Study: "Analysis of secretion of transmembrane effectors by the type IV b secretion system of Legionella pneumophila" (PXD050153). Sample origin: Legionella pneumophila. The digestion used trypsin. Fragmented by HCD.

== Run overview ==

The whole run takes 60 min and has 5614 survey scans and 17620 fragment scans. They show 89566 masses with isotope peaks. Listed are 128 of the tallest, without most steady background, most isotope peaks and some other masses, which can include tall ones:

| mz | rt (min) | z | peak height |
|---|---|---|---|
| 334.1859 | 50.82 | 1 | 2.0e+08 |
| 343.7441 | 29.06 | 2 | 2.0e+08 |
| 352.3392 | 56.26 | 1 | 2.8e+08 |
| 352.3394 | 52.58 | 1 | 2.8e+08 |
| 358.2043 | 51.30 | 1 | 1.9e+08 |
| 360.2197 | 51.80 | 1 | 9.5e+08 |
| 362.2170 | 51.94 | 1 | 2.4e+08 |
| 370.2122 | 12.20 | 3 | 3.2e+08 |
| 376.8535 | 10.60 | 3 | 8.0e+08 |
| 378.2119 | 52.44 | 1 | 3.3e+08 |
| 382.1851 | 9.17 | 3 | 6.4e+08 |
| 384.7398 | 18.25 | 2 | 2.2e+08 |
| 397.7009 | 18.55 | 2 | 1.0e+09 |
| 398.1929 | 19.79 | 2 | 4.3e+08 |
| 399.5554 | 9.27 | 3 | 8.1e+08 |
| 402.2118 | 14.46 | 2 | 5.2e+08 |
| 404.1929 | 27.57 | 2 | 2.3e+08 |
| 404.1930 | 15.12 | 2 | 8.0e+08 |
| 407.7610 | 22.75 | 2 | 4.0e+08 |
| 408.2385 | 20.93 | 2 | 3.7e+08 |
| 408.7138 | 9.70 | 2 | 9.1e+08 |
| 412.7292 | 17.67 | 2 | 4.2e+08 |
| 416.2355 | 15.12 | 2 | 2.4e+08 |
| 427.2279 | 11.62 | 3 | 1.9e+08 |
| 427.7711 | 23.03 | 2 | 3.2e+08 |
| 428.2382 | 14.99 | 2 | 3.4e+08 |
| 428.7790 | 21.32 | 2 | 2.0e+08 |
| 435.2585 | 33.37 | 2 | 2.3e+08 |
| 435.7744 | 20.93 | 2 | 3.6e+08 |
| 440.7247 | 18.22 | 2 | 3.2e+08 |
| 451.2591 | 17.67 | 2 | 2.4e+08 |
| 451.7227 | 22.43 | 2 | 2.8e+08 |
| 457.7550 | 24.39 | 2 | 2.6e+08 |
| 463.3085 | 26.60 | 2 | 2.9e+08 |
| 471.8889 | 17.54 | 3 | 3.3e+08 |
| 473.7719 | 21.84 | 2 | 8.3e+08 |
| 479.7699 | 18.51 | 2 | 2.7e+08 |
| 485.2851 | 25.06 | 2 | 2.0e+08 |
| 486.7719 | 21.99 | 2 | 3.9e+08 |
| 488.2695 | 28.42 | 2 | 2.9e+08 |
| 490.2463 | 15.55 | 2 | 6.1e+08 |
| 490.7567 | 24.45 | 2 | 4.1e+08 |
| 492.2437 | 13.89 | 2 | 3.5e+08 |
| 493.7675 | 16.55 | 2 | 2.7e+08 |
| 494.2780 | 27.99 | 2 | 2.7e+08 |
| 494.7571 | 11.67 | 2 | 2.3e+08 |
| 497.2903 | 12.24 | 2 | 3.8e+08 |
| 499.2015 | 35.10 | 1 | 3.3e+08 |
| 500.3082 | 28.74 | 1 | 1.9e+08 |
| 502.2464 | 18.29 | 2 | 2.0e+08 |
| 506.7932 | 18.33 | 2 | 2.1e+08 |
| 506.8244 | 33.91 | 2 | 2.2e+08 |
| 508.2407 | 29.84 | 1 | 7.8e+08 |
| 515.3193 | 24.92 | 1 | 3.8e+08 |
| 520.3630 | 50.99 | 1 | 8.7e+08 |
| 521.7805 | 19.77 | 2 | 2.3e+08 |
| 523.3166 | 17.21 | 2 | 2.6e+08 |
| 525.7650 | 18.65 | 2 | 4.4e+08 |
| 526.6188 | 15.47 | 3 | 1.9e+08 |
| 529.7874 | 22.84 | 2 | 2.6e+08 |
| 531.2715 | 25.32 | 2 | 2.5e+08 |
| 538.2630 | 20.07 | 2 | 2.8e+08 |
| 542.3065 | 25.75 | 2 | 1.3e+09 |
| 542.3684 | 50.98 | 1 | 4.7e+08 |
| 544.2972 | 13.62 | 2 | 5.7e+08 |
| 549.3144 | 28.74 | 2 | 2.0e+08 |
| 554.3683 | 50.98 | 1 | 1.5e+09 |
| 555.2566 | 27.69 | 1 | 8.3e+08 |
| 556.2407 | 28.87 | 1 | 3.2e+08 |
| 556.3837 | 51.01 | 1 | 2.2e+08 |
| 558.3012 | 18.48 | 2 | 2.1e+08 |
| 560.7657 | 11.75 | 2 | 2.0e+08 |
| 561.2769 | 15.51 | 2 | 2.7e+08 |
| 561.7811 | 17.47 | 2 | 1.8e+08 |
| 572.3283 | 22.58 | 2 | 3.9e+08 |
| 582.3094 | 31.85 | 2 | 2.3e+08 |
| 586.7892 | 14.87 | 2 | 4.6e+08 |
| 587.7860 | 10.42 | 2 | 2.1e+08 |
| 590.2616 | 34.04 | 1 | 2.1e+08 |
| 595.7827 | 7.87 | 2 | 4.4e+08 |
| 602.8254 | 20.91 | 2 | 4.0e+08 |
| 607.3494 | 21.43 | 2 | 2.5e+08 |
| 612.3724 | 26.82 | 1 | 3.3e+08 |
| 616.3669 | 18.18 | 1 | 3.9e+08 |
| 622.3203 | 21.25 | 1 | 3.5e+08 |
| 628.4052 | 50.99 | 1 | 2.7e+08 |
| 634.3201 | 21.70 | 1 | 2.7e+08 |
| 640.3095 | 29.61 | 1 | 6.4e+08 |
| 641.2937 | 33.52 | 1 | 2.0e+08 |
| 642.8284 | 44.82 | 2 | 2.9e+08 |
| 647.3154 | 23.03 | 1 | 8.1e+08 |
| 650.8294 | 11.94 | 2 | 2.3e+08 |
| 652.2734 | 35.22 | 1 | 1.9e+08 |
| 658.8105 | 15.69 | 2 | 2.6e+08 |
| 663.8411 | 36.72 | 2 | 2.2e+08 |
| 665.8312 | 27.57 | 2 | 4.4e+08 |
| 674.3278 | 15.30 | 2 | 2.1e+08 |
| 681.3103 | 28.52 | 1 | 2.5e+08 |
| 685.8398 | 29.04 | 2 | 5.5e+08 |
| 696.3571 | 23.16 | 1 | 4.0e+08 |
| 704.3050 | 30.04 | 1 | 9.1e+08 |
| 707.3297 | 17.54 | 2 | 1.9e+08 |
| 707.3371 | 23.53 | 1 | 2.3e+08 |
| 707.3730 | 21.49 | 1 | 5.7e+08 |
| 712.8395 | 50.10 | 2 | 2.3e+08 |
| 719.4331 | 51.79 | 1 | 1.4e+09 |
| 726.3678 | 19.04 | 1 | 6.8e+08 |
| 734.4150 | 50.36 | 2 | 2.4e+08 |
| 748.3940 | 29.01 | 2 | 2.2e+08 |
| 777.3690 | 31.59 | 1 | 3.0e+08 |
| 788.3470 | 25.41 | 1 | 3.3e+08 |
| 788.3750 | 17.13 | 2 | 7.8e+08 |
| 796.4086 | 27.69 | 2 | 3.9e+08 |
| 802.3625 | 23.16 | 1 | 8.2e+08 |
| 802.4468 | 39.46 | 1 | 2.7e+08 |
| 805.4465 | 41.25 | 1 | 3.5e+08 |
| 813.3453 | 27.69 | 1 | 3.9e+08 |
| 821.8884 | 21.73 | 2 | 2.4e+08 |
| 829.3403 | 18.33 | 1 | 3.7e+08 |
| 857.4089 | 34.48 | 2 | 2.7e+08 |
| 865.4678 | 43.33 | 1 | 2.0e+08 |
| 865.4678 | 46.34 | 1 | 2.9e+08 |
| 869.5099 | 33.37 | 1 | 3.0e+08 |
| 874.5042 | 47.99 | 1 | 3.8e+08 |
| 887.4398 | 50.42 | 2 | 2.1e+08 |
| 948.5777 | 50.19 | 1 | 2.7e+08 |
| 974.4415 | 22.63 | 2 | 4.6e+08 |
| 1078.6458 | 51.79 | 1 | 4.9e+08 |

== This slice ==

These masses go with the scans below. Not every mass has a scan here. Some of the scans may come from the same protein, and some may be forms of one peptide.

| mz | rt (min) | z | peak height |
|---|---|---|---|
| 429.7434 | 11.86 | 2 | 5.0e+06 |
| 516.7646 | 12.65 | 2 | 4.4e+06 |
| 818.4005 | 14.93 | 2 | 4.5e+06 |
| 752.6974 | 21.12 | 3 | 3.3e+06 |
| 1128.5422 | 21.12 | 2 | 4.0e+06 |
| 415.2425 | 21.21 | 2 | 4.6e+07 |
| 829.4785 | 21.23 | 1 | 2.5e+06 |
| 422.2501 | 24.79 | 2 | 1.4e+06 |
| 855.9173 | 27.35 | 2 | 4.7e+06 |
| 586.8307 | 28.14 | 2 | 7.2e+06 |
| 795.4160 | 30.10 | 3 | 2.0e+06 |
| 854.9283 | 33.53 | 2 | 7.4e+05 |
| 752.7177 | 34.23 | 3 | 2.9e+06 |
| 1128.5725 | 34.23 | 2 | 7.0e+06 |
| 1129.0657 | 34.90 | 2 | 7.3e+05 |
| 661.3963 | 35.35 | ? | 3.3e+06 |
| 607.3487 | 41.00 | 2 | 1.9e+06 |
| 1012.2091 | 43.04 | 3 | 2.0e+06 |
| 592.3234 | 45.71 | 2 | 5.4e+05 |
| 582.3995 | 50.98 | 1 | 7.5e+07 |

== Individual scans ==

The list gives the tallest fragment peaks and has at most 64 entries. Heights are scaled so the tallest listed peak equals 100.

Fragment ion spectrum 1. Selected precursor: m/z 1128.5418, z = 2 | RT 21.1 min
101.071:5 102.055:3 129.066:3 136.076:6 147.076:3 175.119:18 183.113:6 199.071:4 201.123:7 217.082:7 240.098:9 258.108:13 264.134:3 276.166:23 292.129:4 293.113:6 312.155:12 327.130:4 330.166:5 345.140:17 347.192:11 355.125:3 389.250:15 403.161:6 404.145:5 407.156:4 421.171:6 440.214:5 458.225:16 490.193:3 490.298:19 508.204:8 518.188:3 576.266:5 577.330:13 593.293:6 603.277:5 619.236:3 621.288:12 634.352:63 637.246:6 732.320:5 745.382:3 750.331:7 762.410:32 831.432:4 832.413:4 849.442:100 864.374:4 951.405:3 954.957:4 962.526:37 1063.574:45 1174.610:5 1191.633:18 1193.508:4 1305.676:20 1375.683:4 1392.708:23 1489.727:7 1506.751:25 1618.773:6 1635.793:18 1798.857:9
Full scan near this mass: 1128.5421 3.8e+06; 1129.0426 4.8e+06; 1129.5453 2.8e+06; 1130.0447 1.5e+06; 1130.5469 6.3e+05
Interpreted peaks: 101.07 [imm. Q]; 102.06 [imm. E]; 136.08 [imm. Y]; 175.12 [y1+]; 183.11 [b2-H2O+]; 199.07 [int(SE-H2O)]; 201.12 [b2+]; 217.08 [int(SE)]; 240.10 [int(EQ-H2O)]; 258.11 [int(EQ)]; 264.13 [int(QY-CO)]; 276.17 [y2+]; 292.13 [int(QY)]; 293.11 [int(YE)]; 312.16 [b3-H2O+]; 327.13 [int(SEQ-H2O)]; 330.17 [b3+]; 345.14 [int(SEQ)]; 389.25 [y3+]; 403.16 [int(EQY-H2O)]; 407.16 [int(YEN)]; 421.17 [int(EQY)]; 440.21 [b4-H2O+]; 458.23 [b4+]; 490.30 [y4+]; 508.20 [int(SEQY)]; 577.33 [y5+]; 593.29 [a5+]; 603.28 [b5-H2O+]; 621.29 [b5+]; 634.35 [y6+]; 732.32 [b6-H2O+]; 745.38 [y7-NH3+]; 750.33 [b6+]; 762.41 [y7+]; 831.43 [y8-H2O+]; 832.41 [y8-NH3+]; 849.44 [y8+]; 864.37 [b7+]; 951.41 [b8+]; 954.96 [y17-H2O++]; 962.53 [y9+]; 1063.57 [y10+]; 1174.61 [y11-NH3+]; 1191.63 [y11+]; 1193.51 [b10+]; 1305.68 [y12+]; 1375.68 [y13-NH3+]; 1392.71 [y13+]; 1489.73 [y14-NH3+]; 1506.75 [y14+]; 1618.77 [y15-NH3+]; 1635.79 [y15+]; 1798.86 [y16+]
Peptide candidates:
1. LSEQYENSNQTLSQGSTLTR, near certain, 99%
Source protein: Protein BatD (JBJ86_04035, A0AAN5PF87)

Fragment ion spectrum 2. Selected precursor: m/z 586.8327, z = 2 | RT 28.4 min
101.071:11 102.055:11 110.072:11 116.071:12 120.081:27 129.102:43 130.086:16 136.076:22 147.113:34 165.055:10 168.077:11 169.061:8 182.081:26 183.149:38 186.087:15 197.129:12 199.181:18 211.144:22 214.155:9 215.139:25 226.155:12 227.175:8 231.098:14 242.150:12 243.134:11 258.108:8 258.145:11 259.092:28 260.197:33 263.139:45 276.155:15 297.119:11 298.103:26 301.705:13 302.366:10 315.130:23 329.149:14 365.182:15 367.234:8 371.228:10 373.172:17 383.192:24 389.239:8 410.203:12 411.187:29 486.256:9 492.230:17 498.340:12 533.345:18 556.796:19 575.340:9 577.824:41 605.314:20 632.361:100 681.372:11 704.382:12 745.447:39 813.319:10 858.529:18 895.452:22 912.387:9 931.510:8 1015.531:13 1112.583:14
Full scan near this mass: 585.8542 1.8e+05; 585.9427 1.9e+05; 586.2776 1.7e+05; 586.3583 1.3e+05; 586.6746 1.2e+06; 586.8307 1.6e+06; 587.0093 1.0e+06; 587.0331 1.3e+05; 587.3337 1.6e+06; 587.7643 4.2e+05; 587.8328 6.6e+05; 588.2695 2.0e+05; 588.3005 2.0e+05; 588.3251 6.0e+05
Interpreted peaks: 101.07 [a1+]; 102.06 [imm. E]; 129.10 [y1-H2O+]; 130.09 [y1-NH3+]; 147.11 [y1+]; 168.08 [b2-H2O+]; 169.06 [b2-NH3+]; 186.09 [b2+]; 258.15 [int(IGS)]; 260.20 [y2+]; 297.12 [b3-H2O+]; 298.10 [b3-NH3+]; 315.13 [b3+]; 371.23 [y3-H2O+]; 373.17 [int(GSVE)]; 389.24 [y3+]; 410.20 [b4-H2O+]; 411.19 [b4-NH3+]; 575.34 [y5+]; 577.82 [p-H2O++]; 632.36 [y6+]; 745.45 [y7+]; 858.53 [y8+]; 895.45 [b9-H2O+]
Peptide candidates:
1. QGELIGSVEIK, near certain, 99%
Source protein: Protein BatD (JBJ86_04035, A0AAN5PF87)
Likely interfering peptide: LPPKPLPPDVVITDEK, charge 3, m/z 586.67; its peaks: 211.14 [b2+]; 276.16 [y2+]; 492.23 [y4+]; 533.35 [b5+]; 605.31 [y5+]; 704.38 [y6+]; 1015.53 [y9+]; 1112.58 [y10+]

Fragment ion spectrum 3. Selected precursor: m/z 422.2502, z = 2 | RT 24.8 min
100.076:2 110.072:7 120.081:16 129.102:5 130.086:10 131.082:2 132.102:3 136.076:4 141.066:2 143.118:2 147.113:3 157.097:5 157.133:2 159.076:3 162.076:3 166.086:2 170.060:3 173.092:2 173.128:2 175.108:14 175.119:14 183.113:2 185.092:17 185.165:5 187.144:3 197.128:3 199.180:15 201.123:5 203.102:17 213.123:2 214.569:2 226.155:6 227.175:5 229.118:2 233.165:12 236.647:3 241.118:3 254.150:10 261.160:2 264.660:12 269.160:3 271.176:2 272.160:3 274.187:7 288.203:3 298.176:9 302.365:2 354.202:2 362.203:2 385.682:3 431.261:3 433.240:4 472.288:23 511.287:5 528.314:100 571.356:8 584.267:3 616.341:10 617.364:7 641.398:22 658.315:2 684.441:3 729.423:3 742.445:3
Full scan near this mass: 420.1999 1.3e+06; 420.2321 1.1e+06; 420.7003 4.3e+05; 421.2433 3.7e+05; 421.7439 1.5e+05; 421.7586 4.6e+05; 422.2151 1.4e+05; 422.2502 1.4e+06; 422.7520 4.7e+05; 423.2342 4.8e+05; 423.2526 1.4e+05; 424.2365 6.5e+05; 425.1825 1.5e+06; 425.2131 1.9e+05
Interpreted peaks: 175.11 [a2+]; 175.12 [y1+]; 185.09 [b2-H2O+]; 203.10 [b2+]; 213.12 [int(PE[Methyl]-CO)]; 241.12 [int(PE[Methyl])]; 264.66 [y4++]; 271.18 [y2-NH3+]; 288.20 [y2+]; 298.18 [b3-H2O+]; 354.20 [int(IPE[Methyl])]; 431.26 [y3+]; 511.29 [y4-NH3+]; 528.31 [y4+]; 641.40 [y5+]; 742.45 [y6+]
Peptide candidates:
1. TTIPE[Methyl]LR, very likely, 90%
Source protein: Protein BatD (JBJ86_04035, A0AAN5PF87)

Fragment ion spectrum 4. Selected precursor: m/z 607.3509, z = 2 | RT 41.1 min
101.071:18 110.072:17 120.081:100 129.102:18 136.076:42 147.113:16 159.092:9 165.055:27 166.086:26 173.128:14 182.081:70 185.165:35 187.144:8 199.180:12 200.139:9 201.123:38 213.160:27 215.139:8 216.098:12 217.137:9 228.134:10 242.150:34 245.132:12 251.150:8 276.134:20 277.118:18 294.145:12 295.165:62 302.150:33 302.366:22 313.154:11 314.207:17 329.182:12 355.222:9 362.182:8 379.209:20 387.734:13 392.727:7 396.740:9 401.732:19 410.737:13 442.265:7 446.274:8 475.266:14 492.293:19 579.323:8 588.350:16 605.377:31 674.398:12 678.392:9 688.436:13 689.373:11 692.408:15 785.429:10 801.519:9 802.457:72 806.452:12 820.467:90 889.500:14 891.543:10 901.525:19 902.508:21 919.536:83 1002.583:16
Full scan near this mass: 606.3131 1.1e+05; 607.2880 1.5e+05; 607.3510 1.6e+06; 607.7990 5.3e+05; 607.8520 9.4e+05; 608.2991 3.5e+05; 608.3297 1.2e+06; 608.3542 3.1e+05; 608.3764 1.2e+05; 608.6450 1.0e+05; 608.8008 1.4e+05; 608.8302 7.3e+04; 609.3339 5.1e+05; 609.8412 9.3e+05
Interpreted peaks: 101.07 [a1+]; 110.07 [imm. H]; 136.08 [imm. Y]; 173.13 [int(LS-CO)]; 182.08 [y1+]; 185.17 [int(VL-CO)]; 200.14 [int(QV-CO)]; 201.12 [int(LS)]; 213.16 [int(VL)]; 216.10 [int(SQ)]; 228.13 [int(QV)]; 242.15 [b2+]; 251.15 [int(LH)]; 295.17 [y2+]; 314.21 [int(LLS)]; 329.18 [int(LSQ)]; 362.18 [b3-NH3+]; 379.21 [b3+]; 401.73 [b7-H2O++]; 410.74 [b7++]; 442.27 [int(LLSQ)]; 475.27 [b4-NH3+]; 492.29 [b4+]; 588.35 [b5-NH3+]; 605.38 [b5+]; 674.40 [b6-H2O+]; 692.41 [b6+]; 802.46 [b7-H2O+]; 820.47 [b7+]; 891.54 [a8+]; 901.53 [b8-H2O+]; 902.51 [b8-NH3+]; 919.54 [b8+]
Peptide candidates:
1. QLHLLSQVLY, near certain, 99%
Source protein: Protein BatD (JBJ86_04035, A0AAN5PF87)

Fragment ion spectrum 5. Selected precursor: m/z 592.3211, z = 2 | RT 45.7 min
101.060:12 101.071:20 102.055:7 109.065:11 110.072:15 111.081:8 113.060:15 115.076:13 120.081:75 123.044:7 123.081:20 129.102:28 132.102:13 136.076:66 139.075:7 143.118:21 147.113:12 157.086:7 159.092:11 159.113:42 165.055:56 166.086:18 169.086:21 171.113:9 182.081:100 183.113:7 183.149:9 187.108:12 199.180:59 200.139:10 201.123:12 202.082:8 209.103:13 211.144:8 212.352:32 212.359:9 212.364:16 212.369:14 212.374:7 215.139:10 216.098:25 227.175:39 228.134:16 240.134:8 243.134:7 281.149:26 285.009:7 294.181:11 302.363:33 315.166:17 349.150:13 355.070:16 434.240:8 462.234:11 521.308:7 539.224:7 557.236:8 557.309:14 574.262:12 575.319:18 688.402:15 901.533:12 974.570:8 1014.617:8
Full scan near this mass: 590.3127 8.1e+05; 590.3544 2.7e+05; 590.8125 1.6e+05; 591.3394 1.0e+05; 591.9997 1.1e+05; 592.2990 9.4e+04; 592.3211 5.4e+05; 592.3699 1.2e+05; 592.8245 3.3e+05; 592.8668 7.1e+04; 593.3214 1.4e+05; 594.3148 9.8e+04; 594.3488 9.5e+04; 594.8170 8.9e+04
Interpreted peaks: none
Peptide candidates: unassigned

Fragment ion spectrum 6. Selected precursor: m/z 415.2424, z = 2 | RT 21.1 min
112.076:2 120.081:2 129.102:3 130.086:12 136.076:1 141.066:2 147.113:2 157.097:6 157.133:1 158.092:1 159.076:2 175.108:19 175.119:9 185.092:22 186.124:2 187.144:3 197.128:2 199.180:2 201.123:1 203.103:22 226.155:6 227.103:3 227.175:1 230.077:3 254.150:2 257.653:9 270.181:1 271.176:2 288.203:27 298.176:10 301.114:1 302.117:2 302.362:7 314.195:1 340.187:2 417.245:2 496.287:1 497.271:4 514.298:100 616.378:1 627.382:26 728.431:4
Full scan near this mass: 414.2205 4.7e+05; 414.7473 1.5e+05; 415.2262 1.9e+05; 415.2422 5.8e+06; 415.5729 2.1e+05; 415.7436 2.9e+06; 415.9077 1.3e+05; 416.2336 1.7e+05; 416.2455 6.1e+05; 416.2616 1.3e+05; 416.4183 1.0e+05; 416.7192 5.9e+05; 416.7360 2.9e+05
Against scan 3, the neutral mass is about 14.02 Da lighter. Shared peaks include scan 3's b2+, y1+ and y2+. Moved by the same mass, divided by the ion's charge: scan 3's y3+ to 417.25, y4+ to 514.30, y4++ to 257.65, y5+ to 627.38, y6+ to 728.43.
Interpreted peaks: 158.09 [y1-NH3+]; 175.11 [a2+]; 175.12 [y1+]; 185.09 [b2-H2O+]; 203.10 [b2+]; 227.10 [int(PE)]; 257.65 [y4++]; 271.18 [y2-NH3+]; 288.20 [y2+]; 298.18 [b3-H2O+]; 314.20 [y5++]; 340.19 [int(IPE)]; 417.25 [y3+]; 496.29 [y4-H2O+]; 497.27 [y4-NH3+]; 514.30 [y4+]; 627.38 [y5+]; 728.43 [y6+]
Peptide candidates:
1. TTIPELR, near certain, 99%
Source protein: Protein BatD (JBJ86_04035, A0AAN5PF87)

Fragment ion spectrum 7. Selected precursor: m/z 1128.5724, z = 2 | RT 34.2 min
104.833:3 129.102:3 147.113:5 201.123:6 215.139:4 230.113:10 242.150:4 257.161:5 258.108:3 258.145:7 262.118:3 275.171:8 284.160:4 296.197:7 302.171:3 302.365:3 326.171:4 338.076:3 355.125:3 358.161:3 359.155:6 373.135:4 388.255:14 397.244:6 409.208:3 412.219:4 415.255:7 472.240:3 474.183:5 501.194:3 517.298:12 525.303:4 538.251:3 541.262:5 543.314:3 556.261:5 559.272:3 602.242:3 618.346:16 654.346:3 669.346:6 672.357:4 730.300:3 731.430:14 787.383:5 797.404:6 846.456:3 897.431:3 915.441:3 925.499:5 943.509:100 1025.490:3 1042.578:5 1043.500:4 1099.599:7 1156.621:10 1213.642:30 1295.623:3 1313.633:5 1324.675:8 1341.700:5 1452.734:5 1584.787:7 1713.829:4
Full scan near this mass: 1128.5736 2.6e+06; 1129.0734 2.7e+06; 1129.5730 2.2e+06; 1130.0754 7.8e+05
Interpreted peaks: 129.10 [y1-H2O+]; 147.11 [y1+]; 201.12 [b2+]; 215.14 [int(IT)]; 230.11 [int(TQ)]; 242.15 [int(LQ)]; 257.16 [y2-H2O+]; 258.11 [int(QE)]; 258.15 [y2-NH3+]; 275.17 [y2+]; 284.16 [int(SIT-H2O)]; 296.20 [b3-H2O+]; 302.17 [int(SIT)]; 326.17 [int(PDL)]; 355.13 [int(QED-H2O)]; 359.16 [int(TQE)]; 373.14 [int(QED)]; 388.26 [y3+]; 397.24 [b4-H2O+]; 415.26 [b4+]; 472.24 [int(ITQE)]; 474.18 [int(TQED)]; 501.19 [int(QEDQ)]; 517.30 [y4+]; 525.30 [b5-H2O+]; 543.31 [b5+]; 556.26 [int(PDLTE)]; 618.35 [y5+]; 654.35 [b6-H2O+]; 669.35 [int(PDLTEL)]; 672.36 [b6+]; 731.43 [y6+]; 787.38 [b7+]; 846.46 [y7+]; 897.43 [b8-H2O+]; 915.44 [b8+]; 925.50 [y8-H2O+]; 943.51 [y8+]; 1025.49 [b9-H2O+]; 1042.58 [y9+]; 1043.50 [b9+]; 1099.60 [y10+]; 1156.62 [y11+]; 1213.64 [y12+]; 1295.62 [b13-H2O+]; 1313.63 [b13+]; 1324.68 [y13-NH3+]; 1341.70 [y13+]; 1452.73 [y14-NH3+]; 1584.79 [y15+]; 1713.83 [y16+]
Peptide candidates:
1. LSITQEDQQGGGVPDLTELQK, near certain, 99%
Source protein: Protein BatD (JBJ86_04035, A0AAN5PF87)

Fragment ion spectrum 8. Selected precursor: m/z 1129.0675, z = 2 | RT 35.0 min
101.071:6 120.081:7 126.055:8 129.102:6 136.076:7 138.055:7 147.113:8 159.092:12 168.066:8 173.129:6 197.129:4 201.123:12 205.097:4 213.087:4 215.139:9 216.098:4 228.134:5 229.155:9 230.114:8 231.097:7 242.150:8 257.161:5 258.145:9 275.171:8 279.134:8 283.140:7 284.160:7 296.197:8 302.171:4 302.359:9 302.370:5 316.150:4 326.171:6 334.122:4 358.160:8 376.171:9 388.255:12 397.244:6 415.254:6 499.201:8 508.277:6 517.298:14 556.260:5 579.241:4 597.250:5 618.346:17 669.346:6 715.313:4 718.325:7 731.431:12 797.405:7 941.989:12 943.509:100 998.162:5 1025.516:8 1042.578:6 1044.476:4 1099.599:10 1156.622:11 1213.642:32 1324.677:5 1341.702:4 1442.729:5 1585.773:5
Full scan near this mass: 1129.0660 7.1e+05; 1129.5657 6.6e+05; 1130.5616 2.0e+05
Compared with scan 7, this peptide measures about 0.99 Da heavier. The peaks in common include that scan's y5+, y6+, y8+, y9+, y10+, y11+, y12+ and y13+. Moved by the same mass: scan 7's b9+ to 1044.48, y15+ to 1585.77.
Interpreted peaks: 101.07 [imm. Q]; 129.10 [y1-H2O+]; 147.11 [y1+]; 173.13 [a2+]; 197.13 [int(VP)]; 201.12 [b2+]; 213.09 [int(PD)]; 215.14 [int(IT)]; 230.11 [int(TQ)]; 231.10 [int(TE)]; 242.15 [int(LQ)]; 257.16 [y2-H2O+]; 258.15 [y2-NH3+]; 275.17 [y2+]; 284.16 [int(SIT-H2O)]; 296.20 [b3-H2O+]; 302.17 [int(SIT)]; 326.17 [int(PDL)]; 388.26 [y3+]; 397.24 [b4-H2O+]; 415.25 [b4+]; 517.30 [y4+]; 556.26 [int(PDLTE)]; 618.35 [y5+]; 669.35 [int(PDLTEL)]; 731.43 [y6+]; 943.51 [y8+]; 1042.58 [y9+]; 1044.48 [b9+]; 1099.60 [y10+]; 1156.62 [y11+]; 1213.64 [y12+]; 1324.68 [y13-NH3+]; 1341.70 [y13+]; 1585.77 [y15+]
Peptide candidates:
1. LSITQEDQ[Deamidated]QGGGVPDLTELQK, very likely, 85%
2. LSITQ[Deamidated]EDQQGGGVPDLTELQK, long shot, 5%
Source protein: Protein BatD (JBJ86_04035, A0AAN5PF87)

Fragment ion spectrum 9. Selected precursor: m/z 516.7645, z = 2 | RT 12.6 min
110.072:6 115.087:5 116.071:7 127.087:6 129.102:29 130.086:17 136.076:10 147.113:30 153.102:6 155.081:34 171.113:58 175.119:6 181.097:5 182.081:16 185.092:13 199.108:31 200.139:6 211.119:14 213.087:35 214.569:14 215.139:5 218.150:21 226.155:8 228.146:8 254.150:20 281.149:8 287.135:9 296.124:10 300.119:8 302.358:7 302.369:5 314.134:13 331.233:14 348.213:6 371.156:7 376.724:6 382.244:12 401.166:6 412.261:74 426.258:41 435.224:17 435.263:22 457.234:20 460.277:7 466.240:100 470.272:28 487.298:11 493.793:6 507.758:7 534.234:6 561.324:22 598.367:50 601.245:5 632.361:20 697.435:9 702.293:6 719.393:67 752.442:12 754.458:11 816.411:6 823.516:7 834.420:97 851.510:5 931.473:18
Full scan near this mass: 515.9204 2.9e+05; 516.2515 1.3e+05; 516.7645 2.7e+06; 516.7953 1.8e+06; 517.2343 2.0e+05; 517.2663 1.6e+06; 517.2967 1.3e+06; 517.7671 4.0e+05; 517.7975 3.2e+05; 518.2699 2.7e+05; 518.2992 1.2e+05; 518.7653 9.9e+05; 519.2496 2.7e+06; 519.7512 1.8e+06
Interpreted peaks: 129.10 [y1-H2O+]; 130.09 [y1-NH3+]; 147.11 [y1+]; 171.11 [a2+]; 181.10 [b2-H2O+]; 185.09 [int(PD-CO)]; 199.11 [b2+]; 200.14 [y2-H2O+]; 213.09 [int(PD)]; 218.15 [y2+]; 296.12 [b3-H2O+]; 300.12 [int(PDS)]; 314.13 [b3+]; 331.23 [y3+]; 371.16 [int(PDSA)]; 401.17 [b4+]; 457.23 [y9-H2O++]; 460.28 [y4+]; 466.24 [y9++]; 507.76 [p-H2O++]; 561.32 [y5+]; 601.25 [int(PDSATE)]; 632.36 [y6+]; 702.29 [b7+]; 719.39 [y7+]; 816.41 [y8-H2O+]; 834.42 [y8+]; 931.47 [y9+]
Peptide candidates:
1. TPDSATELAK, near certain, 99%
Source protein: Dot/Icm T4SS effector Lem9 (lem9, A0AAN5PG91)

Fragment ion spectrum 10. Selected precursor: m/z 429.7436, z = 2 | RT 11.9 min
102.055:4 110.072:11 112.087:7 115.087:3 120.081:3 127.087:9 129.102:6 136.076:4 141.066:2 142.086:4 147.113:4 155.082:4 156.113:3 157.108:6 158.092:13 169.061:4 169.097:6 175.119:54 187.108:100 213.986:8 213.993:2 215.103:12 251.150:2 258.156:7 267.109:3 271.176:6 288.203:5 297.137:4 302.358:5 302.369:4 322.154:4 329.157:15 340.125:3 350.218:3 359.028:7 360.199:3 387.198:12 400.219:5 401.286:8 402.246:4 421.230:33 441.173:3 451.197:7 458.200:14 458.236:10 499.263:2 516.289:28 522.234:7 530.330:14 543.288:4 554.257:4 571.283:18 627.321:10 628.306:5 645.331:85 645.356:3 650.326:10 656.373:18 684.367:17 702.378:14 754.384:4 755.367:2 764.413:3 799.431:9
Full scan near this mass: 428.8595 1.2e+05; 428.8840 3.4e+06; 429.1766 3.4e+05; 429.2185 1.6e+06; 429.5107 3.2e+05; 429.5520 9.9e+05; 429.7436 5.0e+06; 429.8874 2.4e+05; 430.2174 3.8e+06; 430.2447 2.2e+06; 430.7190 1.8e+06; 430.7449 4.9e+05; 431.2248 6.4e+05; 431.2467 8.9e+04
Interpreted peaks: 102.06 [imm. E]; 112.09 [imm. R-NH3]; 157.11 [y1-H2O+]; 158.09 [y1-NH3+]; 175.12 [y1+]; 271.18 [y2-NH3+]; 288.20 [y2+]; 329.16 [b3+]; 401.29 [y3+]; 421.23 [p-NH3++]; 441.17 [b4-NH3+]; 458.20 [b4+]; 530.33 [y4+]; 543.29 [a5+]; 554.26 [b5-NH3+]; 571.28 [b5+]; 645.36 [y5+]; 656.37 [a6+]; 684.37 [b6+]; 702.38 [y6+]
Peptide candidates:
1. RGDELLR, near certain, 99%
Source protein: Protein BatD (JBJ86_04035, A0AAN5PF87)

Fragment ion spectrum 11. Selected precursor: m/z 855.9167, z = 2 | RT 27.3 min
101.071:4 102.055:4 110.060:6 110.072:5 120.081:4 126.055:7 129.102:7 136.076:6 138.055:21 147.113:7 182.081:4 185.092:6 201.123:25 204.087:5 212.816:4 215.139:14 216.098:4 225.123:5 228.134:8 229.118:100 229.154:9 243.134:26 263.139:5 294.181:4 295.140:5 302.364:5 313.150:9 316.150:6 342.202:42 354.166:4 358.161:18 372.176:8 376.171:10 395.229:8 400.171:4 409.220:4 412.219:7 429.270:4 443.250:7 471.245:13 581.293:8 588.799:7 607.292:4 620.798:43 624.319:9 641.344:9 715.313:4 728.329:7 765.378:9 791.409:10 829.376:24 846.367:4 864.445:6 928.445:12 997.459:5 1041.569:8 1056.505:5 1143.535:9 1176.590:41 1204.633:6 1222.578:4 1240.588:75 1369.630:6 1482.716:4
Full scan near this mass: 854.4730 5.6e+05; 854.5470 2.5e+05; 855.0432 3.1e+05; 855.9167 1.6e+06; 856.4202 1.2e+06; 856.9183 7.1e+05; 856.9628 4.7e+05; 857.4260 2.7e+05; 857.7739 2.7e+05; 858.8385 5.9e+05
Interpreted peaks: 101.07 [imm. Q]; 102.06 [imm. E]; 120.08 [imm. F]; 129.10 [y1-H2O+]; 147.11 [y1+]; 185.09 [int(PS)]; 201.12 [a2+]; 215.14 [int(EL-CO)]; 216.10 [int(SQ)]; 225.12 [int(EL-H2O)]; 228.13 [int(QV)]; 229.12 [b2+]; 243.13 [int(EL)]; 294.18 [y2+]; 295.14 [int(PSQ-H2O)]; 313.15 [int(PSQ)]; 342.20 [b3+]; 354.17 [int(ELE-H2O)]; 372.18 [int(ELE)]; 395.23 [y3+]; 412.22 [int(PSQV)]; 443.25 [a4+]; 471.25 [b4+]; 581.29 [y5+]; 588.80 [y11-CH4SO++]; 620.80 [y11++]; 728.33 [y6+]; 765.38 [b7-H2O+]; 829.38 [y7+]; 864.45 [b8-H2O+]; 928.45 [y8+]; 1056.51 [y9+]; 1143.54 [y10+]; 1176.59 [y11-CH4SO+]; 1222.58 [y11-H2O+]; 1240.59 [y11+]; 1369.63 [y12+]; 1482.72 [y13+]
Peptide candidates:
1. VELEPSQVTM[Oxidation]GETFK, near certain, 99%
Source protein: Protein BatD (JBJ86_04035, A0AAN5PF87)

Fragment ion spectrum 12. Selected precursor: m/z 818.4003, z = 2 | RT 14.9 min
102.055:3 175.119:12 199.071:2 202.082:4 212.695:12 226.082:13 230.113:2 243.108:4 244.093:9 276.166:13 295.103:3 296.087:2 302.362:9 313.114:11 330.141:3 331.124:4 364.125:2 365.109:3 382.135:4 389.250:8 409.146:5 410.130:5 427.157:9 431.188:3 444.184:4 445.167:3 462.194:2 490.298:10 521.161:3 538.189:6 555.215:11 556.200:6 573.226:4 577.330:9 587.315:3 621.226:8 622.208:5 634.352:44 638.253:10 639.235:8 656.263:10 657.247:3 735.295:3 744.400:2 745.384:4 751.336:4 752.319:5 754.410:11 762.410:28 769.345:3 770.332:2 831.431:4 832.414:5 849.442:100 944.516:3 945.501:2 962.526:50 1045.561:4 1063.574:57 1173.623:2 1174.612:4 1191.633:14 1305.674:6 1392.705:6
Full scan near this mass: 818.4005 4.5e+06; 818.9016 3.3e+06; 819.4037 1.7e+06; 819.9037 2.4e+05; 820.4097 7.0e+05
Relative to scan 1, this peptide measures about 620.28 Da lighter. Shared peaks include that scan's y6+, y7+, y8+, y9+, y10+, y11+, y12+ and y13+. Shifted by that mass: scan 1's b7+ to 244.09 (b2+ here), b8+ to 331.12 (b3+ here), b10+ to 573.23 (b5+ here).
Interpreted peaks: 102.06 [a1+]; 175.12 [y1+]; 202.08 [int(NS)]; 226.08 [b2-H2O+]; 230.11 [int(QT)]; 243.11 [int(NQ)]; 244.09 [b2+]; 276.17 [y2+]; 313.11 [b3-H2O+]; 330.14 [int(SNQ)]; 331.12 [b3+]; 389.25 [y3+]; 427.16 [b4-H2O+]; 431.19 [int(SNQT)]; 444.18 [int(NSNQ)]; 445.17 [b4+]; 490.30 [y4+]; 555.22 [b5-H2O+]; 556.20 [b5-NH3+]; 573.23 [b5+]; 577.33 [y5+]; 587.32 [y11-H2O++]; 634.35 [y6+]; 656.26 [b6-H2O+]; 657.25 [b6-NH3+]; 744.40 [y7-H2O+]; 745.38 [y7-NH3+]; 762.41 [y7+]; 769.35 [b7-H2O+]; 770.33 [b7-NH3+]; 831.43 [y8-H2O+]; 832.41 [y8-NH3+]; 849.44 [y8+]; 944.52 [y9-H2O+]; 945.50 [y9-NH3+]; 962.53 [y9+]; 1045.56 [y10-H2O+]; 1063.57 [y10+]; 1173.62 [y11-H2O+]; 1174.61 [y11-NH3+]; 1191.63 [y11+]; 1305.67 [y12+]; 1392.71 [y13+]
Peptide candidates:
1. ENSNQTLSQGSTLTR, near certain, 99%
Source protein: Protein BatD (JBJ86_04035, A0AAN5PF87)

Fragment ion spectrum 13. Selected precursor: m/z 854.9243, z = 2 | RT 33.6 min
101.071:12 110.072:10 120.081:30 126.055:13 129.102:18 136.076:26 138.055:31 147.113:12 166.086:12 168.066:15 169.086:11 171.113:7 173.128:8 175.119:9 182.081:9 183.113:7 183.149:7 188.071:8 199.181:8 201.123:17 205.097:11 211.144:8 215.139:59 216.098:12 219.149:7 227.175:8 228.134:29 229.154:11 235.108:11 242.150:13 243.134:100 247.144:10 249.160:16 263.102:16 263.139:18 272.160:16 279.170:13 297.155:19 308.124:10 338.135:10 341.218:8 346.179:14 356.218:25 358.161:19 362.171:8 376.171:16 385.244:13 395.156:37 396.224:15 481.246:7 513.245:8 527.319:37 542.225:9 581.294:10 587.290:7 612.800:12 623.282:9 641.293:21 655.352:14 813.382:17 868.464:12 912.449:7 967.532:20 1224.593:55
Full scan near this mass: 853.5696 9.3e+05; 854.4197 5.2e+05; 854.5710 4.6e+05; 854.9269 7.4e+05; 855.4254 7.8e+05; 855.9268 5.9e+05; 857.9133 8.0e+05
Interpreted peaks: 101.07 [imm. Q]; 120.08 [imm. F]; 129.10 [y1-H2O+]; 147.11 [y1+]; 215.14 [a2+]; 243.13 [b2+]; 356.22 [b3+]; 581.29 [y5+]; 612.80 [y11++]; 813.38 [y7+]; 912.45 [y8+]; 1224.59 [y11+]
Peptide candidates:
1. VE[Methyl]LEPSQVTMGETFK, very likely, 90%
Source protein: Protein BatD (JBJ86_04035, A0AAN5PF87)

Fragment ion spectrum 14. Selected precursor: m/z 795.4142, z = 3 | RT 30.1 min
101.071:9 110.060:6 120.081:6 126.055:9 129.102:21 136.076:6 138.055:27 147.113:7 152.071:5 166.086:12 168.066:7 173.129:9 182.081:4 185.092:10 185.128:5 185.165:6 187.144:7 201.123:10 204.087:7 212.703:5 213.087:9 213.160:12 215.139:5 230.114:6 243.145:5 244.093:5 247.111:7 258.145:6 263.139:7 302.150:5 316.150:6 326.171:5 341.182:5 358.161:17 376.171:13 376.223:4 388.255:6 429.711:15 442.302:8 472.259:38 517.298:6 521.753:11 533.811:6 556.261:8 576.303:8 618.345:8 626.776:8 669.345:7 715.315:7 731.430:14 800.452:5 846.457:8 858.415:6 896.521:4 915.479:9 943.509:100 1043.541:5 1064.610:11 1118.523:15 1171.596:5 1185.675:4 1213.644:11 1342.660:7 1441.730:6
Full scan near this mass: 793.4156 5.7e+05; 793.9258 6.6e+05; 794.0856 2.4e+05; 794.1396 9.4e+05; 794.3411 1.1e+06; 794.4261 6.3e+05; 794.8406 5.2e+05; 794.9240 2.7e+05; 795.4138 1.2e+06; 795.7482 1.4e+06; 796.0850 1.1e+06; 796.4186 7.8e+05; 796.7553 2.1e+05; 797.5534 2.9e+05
Compared with scan 7, the neutral mass is about 128.09 Da heavier. Shared peaks include scan 7's y1+, y3+, y4+, y5+, y6+, y7+, y8+ and y12+. Moved by the same mass: that scan's b6+ to 800.45 (b7+ here), b7+ to 915.48 (b8+ here), b8+ to 1043.54 (b9+ here), b9+ to 1171.60 (b10+ here), b13+ to 1441.73 (b14+ here).
Interpreted peaks: 101.07 [imm. Q]; 129.10 [y1-H2O+]; 147.11 [y1+]; 258.15 [y2-NH3+]; 326.17 [int(PDL)]; 388.26 [y3+]; 442.30 [b4+]; 472.26 [y8++]; 517.30 [y4+]; 556.26 [int(PDLTE)]; 618.35 [y5+]; 669.35 [int(PDLTEL)]; 731.43 [y6+]; 800.45 [b7+]; 846.46 [y7+]; 915.48 [b8+]; 943.51 [y8+]; 1043.54 [b9+]; 1171.60 [b10+]; 1213.64 [y12+]; 1342.66 [b13+]; 1441.73 [b14+]
Peptide candidates:
1. KLSITQEDQQGGGVPDLTELQK, near certain, 99%
Source protein: Protein BatD (JBJ86_04035, A0AAN5PF87)

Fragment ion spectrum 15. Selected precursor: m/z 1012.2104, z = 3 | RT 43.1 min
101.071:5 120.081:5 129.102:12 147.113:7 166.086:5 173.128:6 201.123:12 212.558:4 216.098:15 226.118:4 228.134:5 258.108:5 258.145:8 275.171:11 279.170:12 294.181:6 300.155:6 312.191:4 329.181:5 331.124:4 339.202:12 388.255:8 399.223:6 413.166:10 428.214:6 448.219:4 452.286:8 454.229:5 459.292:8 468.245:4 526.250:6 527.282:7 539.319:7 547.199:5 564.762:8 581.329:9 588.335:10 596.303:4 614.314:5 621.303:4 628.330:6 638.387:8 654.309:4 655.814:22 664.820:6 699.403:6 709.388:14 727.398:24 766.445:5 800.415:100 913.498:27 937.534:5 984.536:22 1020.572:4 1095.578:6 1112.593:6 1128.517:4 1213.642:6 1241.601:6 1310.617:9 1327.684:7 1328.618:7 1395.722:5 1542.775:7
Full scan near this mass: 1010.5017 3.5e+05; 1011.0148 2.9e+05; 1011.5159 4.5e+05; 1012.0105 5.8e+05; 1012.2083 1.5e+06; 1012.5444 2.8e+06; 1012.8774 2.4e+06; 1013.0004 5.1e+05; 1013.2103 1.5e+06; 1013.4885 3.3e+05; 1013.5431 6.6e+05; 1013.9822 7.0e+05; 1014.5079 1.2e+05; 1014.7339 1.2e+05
Interpreted peaks: 101.07 [imm. Q]; 129.10 [a2+]; 147.11 [y1+]; 173.13 [int(SL-CO)]; 201.12 [int(SL)]; 216.10 [int(QS)]; 228.13 [int(IN)]; 258.11 [int(EQ)]; 258.15 [y2-NH3+]; 275.17 [y2+]; 294.18 [int(PIT-H2O)]; 300.16 [int(GLE)]; 312.19 [int(PIT)]; 329.18 [int(QSL)]; 388.26 [y3+]; 399.22 [b4+]; 413.17 [int(PDEA)]; 428.21 [int(GLEQ)]; 459.29 [y4+]; 526.25 [int(PDEAI)]; 527.28 [b5+]; 539.32 [int(PITIN)]; 588.34 [y5+]; 596.30 [b6-H2O+]; 614.31 [b6+]; 638.39 [int(PITINV)]; 654.31 [int(PDEAIQ)]; 699.40 [a7+]; 709.39 [b7-H2O+]; 727.40 [b7+]; 800.42 [y7+]; 913.50 [y8+]; 937.53 [b9+]; 984.54 [y9+]; 1020.57 [b10-H2O+]; 1112.59 [y10+]; 1213.64 [y11+]; 1327.68 [y12+]; 1542.78 [y15+]
Peptide candidates:
1. VGLEQSLPITINVQGSANTQALPDEAIQK, near certain, 99%
Source protein: Protein BatD (JBJ86_04035, A0AAN5PF87)

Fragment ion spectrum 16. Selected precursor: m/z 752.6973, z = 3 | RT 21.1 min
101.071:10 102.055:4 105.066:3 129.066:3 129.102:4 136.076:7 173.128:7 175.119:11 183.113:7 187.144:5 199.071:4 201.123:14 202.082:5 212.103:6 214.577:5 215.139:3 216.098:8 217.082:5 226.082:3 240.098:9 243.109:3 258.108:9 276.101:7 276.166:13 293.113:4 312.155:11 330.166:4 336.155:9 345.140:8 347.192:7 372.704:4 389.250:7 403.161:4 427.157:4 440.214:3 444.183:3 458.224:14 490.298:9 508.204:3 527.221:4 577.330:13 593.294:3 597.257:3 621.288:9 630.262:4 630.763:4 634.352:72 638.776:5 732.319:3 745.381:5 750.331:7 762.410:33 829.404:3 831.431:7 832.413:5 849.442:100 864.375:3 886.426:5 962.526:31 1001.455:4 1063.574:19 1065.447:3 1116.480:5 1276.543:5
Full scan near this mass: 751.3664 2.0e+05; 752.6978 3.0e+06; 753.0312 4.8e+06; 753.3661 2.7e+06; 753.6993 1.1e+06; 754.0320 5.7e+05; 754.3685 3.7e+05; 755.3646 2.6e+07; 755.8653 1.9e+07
Same neutral mass as scan 1, at another charge and at about the same time. The peaks in common include scan 1's y3+, y4+, y5+, y6+, y7+, y8+, y9+ and y10+.
Interpreted peaks: 101.07 [imm. Q]; 102.06 [imm. E]; 136.08 [imm. Y]; 173.13 [a2+]; 175.12 [y1+]; 183.11 [b2-H2O+]; 187.14 [int(TL-CO)]; 199.07 [int(SE-H2O)]; 201.12 [b2+]; 202.08 [int(NS)]; 215.14 [int(TL)]; 216.10 [int(SQ)]; 217.08 [int(SE)]; 240.10 [int(EQ-H2O)]; 243.11 [int(NQ)]; 258.11 [int(EQ)]; 276.17 [y2+]; 293.11 [int(YE)]; 312.16 [b3-H2O+]; 330.17 [b3+]; 345.14 [int(SEQ)]; 372.70 [y7-H2O++]; 389.25 [y3+]; 440.21 [b4-H2O+]; 444.18 [int(NSNQ)]; 458.22 [b4+]; 490.30 [y4+]; 508.20 [int(SEQY)]; 577.33 [y5+]; 593.29 [a5+]; 621.29 [b5+]; 634.35 [y6+]; 732.32 [b6-H2O+]; 745.38 [y7-NH3+]; 750.33 [b6+]; 762.41 [y7+]; 831.43 [y8-H2O+]; 832.41 [y8-NH3+]; 849.44 [y8+]; 864.38 [b7+]; 962.53 [y9+]; 1063.57 [y10+]; 1065.45 [b9+]; 1276.54 [b11-H2O+]
Peptide candidates:
1. LSEQYENSNQTLSQGSTLTR, near certain, 99%
Source protein: Protein BatD (JBJ86_04035, A0AAN5PF87)

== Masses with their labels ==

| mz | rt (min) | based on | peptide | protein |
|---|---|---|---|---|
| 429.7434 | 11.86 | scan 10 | RGDELLR | Protein BatD (A0AAN5PF87) |
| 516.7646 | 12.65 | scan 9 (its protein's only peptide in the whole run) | TPDSATELAK | lem9 (rests on one peptide) |
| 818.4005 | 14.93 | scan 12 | ENSNQTLSQGSTLTR | Protein BatD (A0AAN5PF87) |
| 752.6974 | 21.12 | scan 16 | LSEQYENSNQTLSQGSTLTR | Protein BatD (A0AAN5PF87) |
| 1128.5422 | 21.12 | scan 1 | LSEQYENSNQTLSQGSTLTR | Protein BatD (A0AAN5PF87) |
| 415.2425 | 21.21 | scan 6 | TTIPELR | Protein BatD (A0AAN5PF87) |
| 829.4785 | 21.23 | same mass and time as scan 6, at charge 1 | TTIPELR | Protein BatD (A0AAN5PF87) |
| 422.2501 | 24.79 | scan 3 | TTIPE[Methyl]LR | Protein BatD (A0AAN5PF87) |
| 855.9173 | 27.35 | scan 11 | VELEPSQVTM[Oxidation]GETFK | Protein BatD (A0AAN5PF87) |
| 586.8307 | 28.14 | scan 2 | QGELIGSVEIK | Protein BatD (A0AAN5PF87) |
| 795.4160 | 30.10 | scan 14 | KLSITQEDQQGGGVPDLTELQK | Protein BatD (A0AAN5PF87) |
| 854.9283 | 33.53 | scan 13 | VE[Methyl]LEPSQVTMGETFK | Protein BatD (A0AAN5PF87) |
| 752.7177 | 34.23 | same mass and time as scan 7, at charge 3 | LSITQEDQQGGGVPDLTELQK | Protein BatD (A0AAN5PF87) |
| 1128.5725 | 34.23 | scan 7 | LSITQEDQQGGGVPDLTELQK | Protein BatD (A0AAN5PF87) |
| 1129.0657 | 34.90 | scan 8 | LSITQEDQ[Deamidated]QGGGVPDLTELQK (site uncertain) | Protein BatD (A0AAN5PF87) |
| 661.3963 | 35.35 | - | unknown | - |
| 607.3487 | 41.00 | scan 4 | QLHLLSQVLY | Protein BatD (A0AAN5PF87) |
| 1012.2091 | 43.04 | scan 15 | VGLEQSLPITINVQGSANTQALPDEAIQK | Protein BatD (A0AAN5PF87) |
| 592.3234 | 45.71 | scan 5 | unknown | - |
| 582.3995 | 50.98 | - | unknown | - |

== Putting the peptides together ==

- Scans 1, 2, 3, 4, 6, 7, 8, 10, 11, 12, 13, 14, 15 and 16: 10 peptides of Protein BatD (JBJ86_04035, A0AAN5PF87). These scans cover residues 26-61, 106-134, 266-285, 325-335, 346-352, 503-512 and 521-527 of its 552 residues.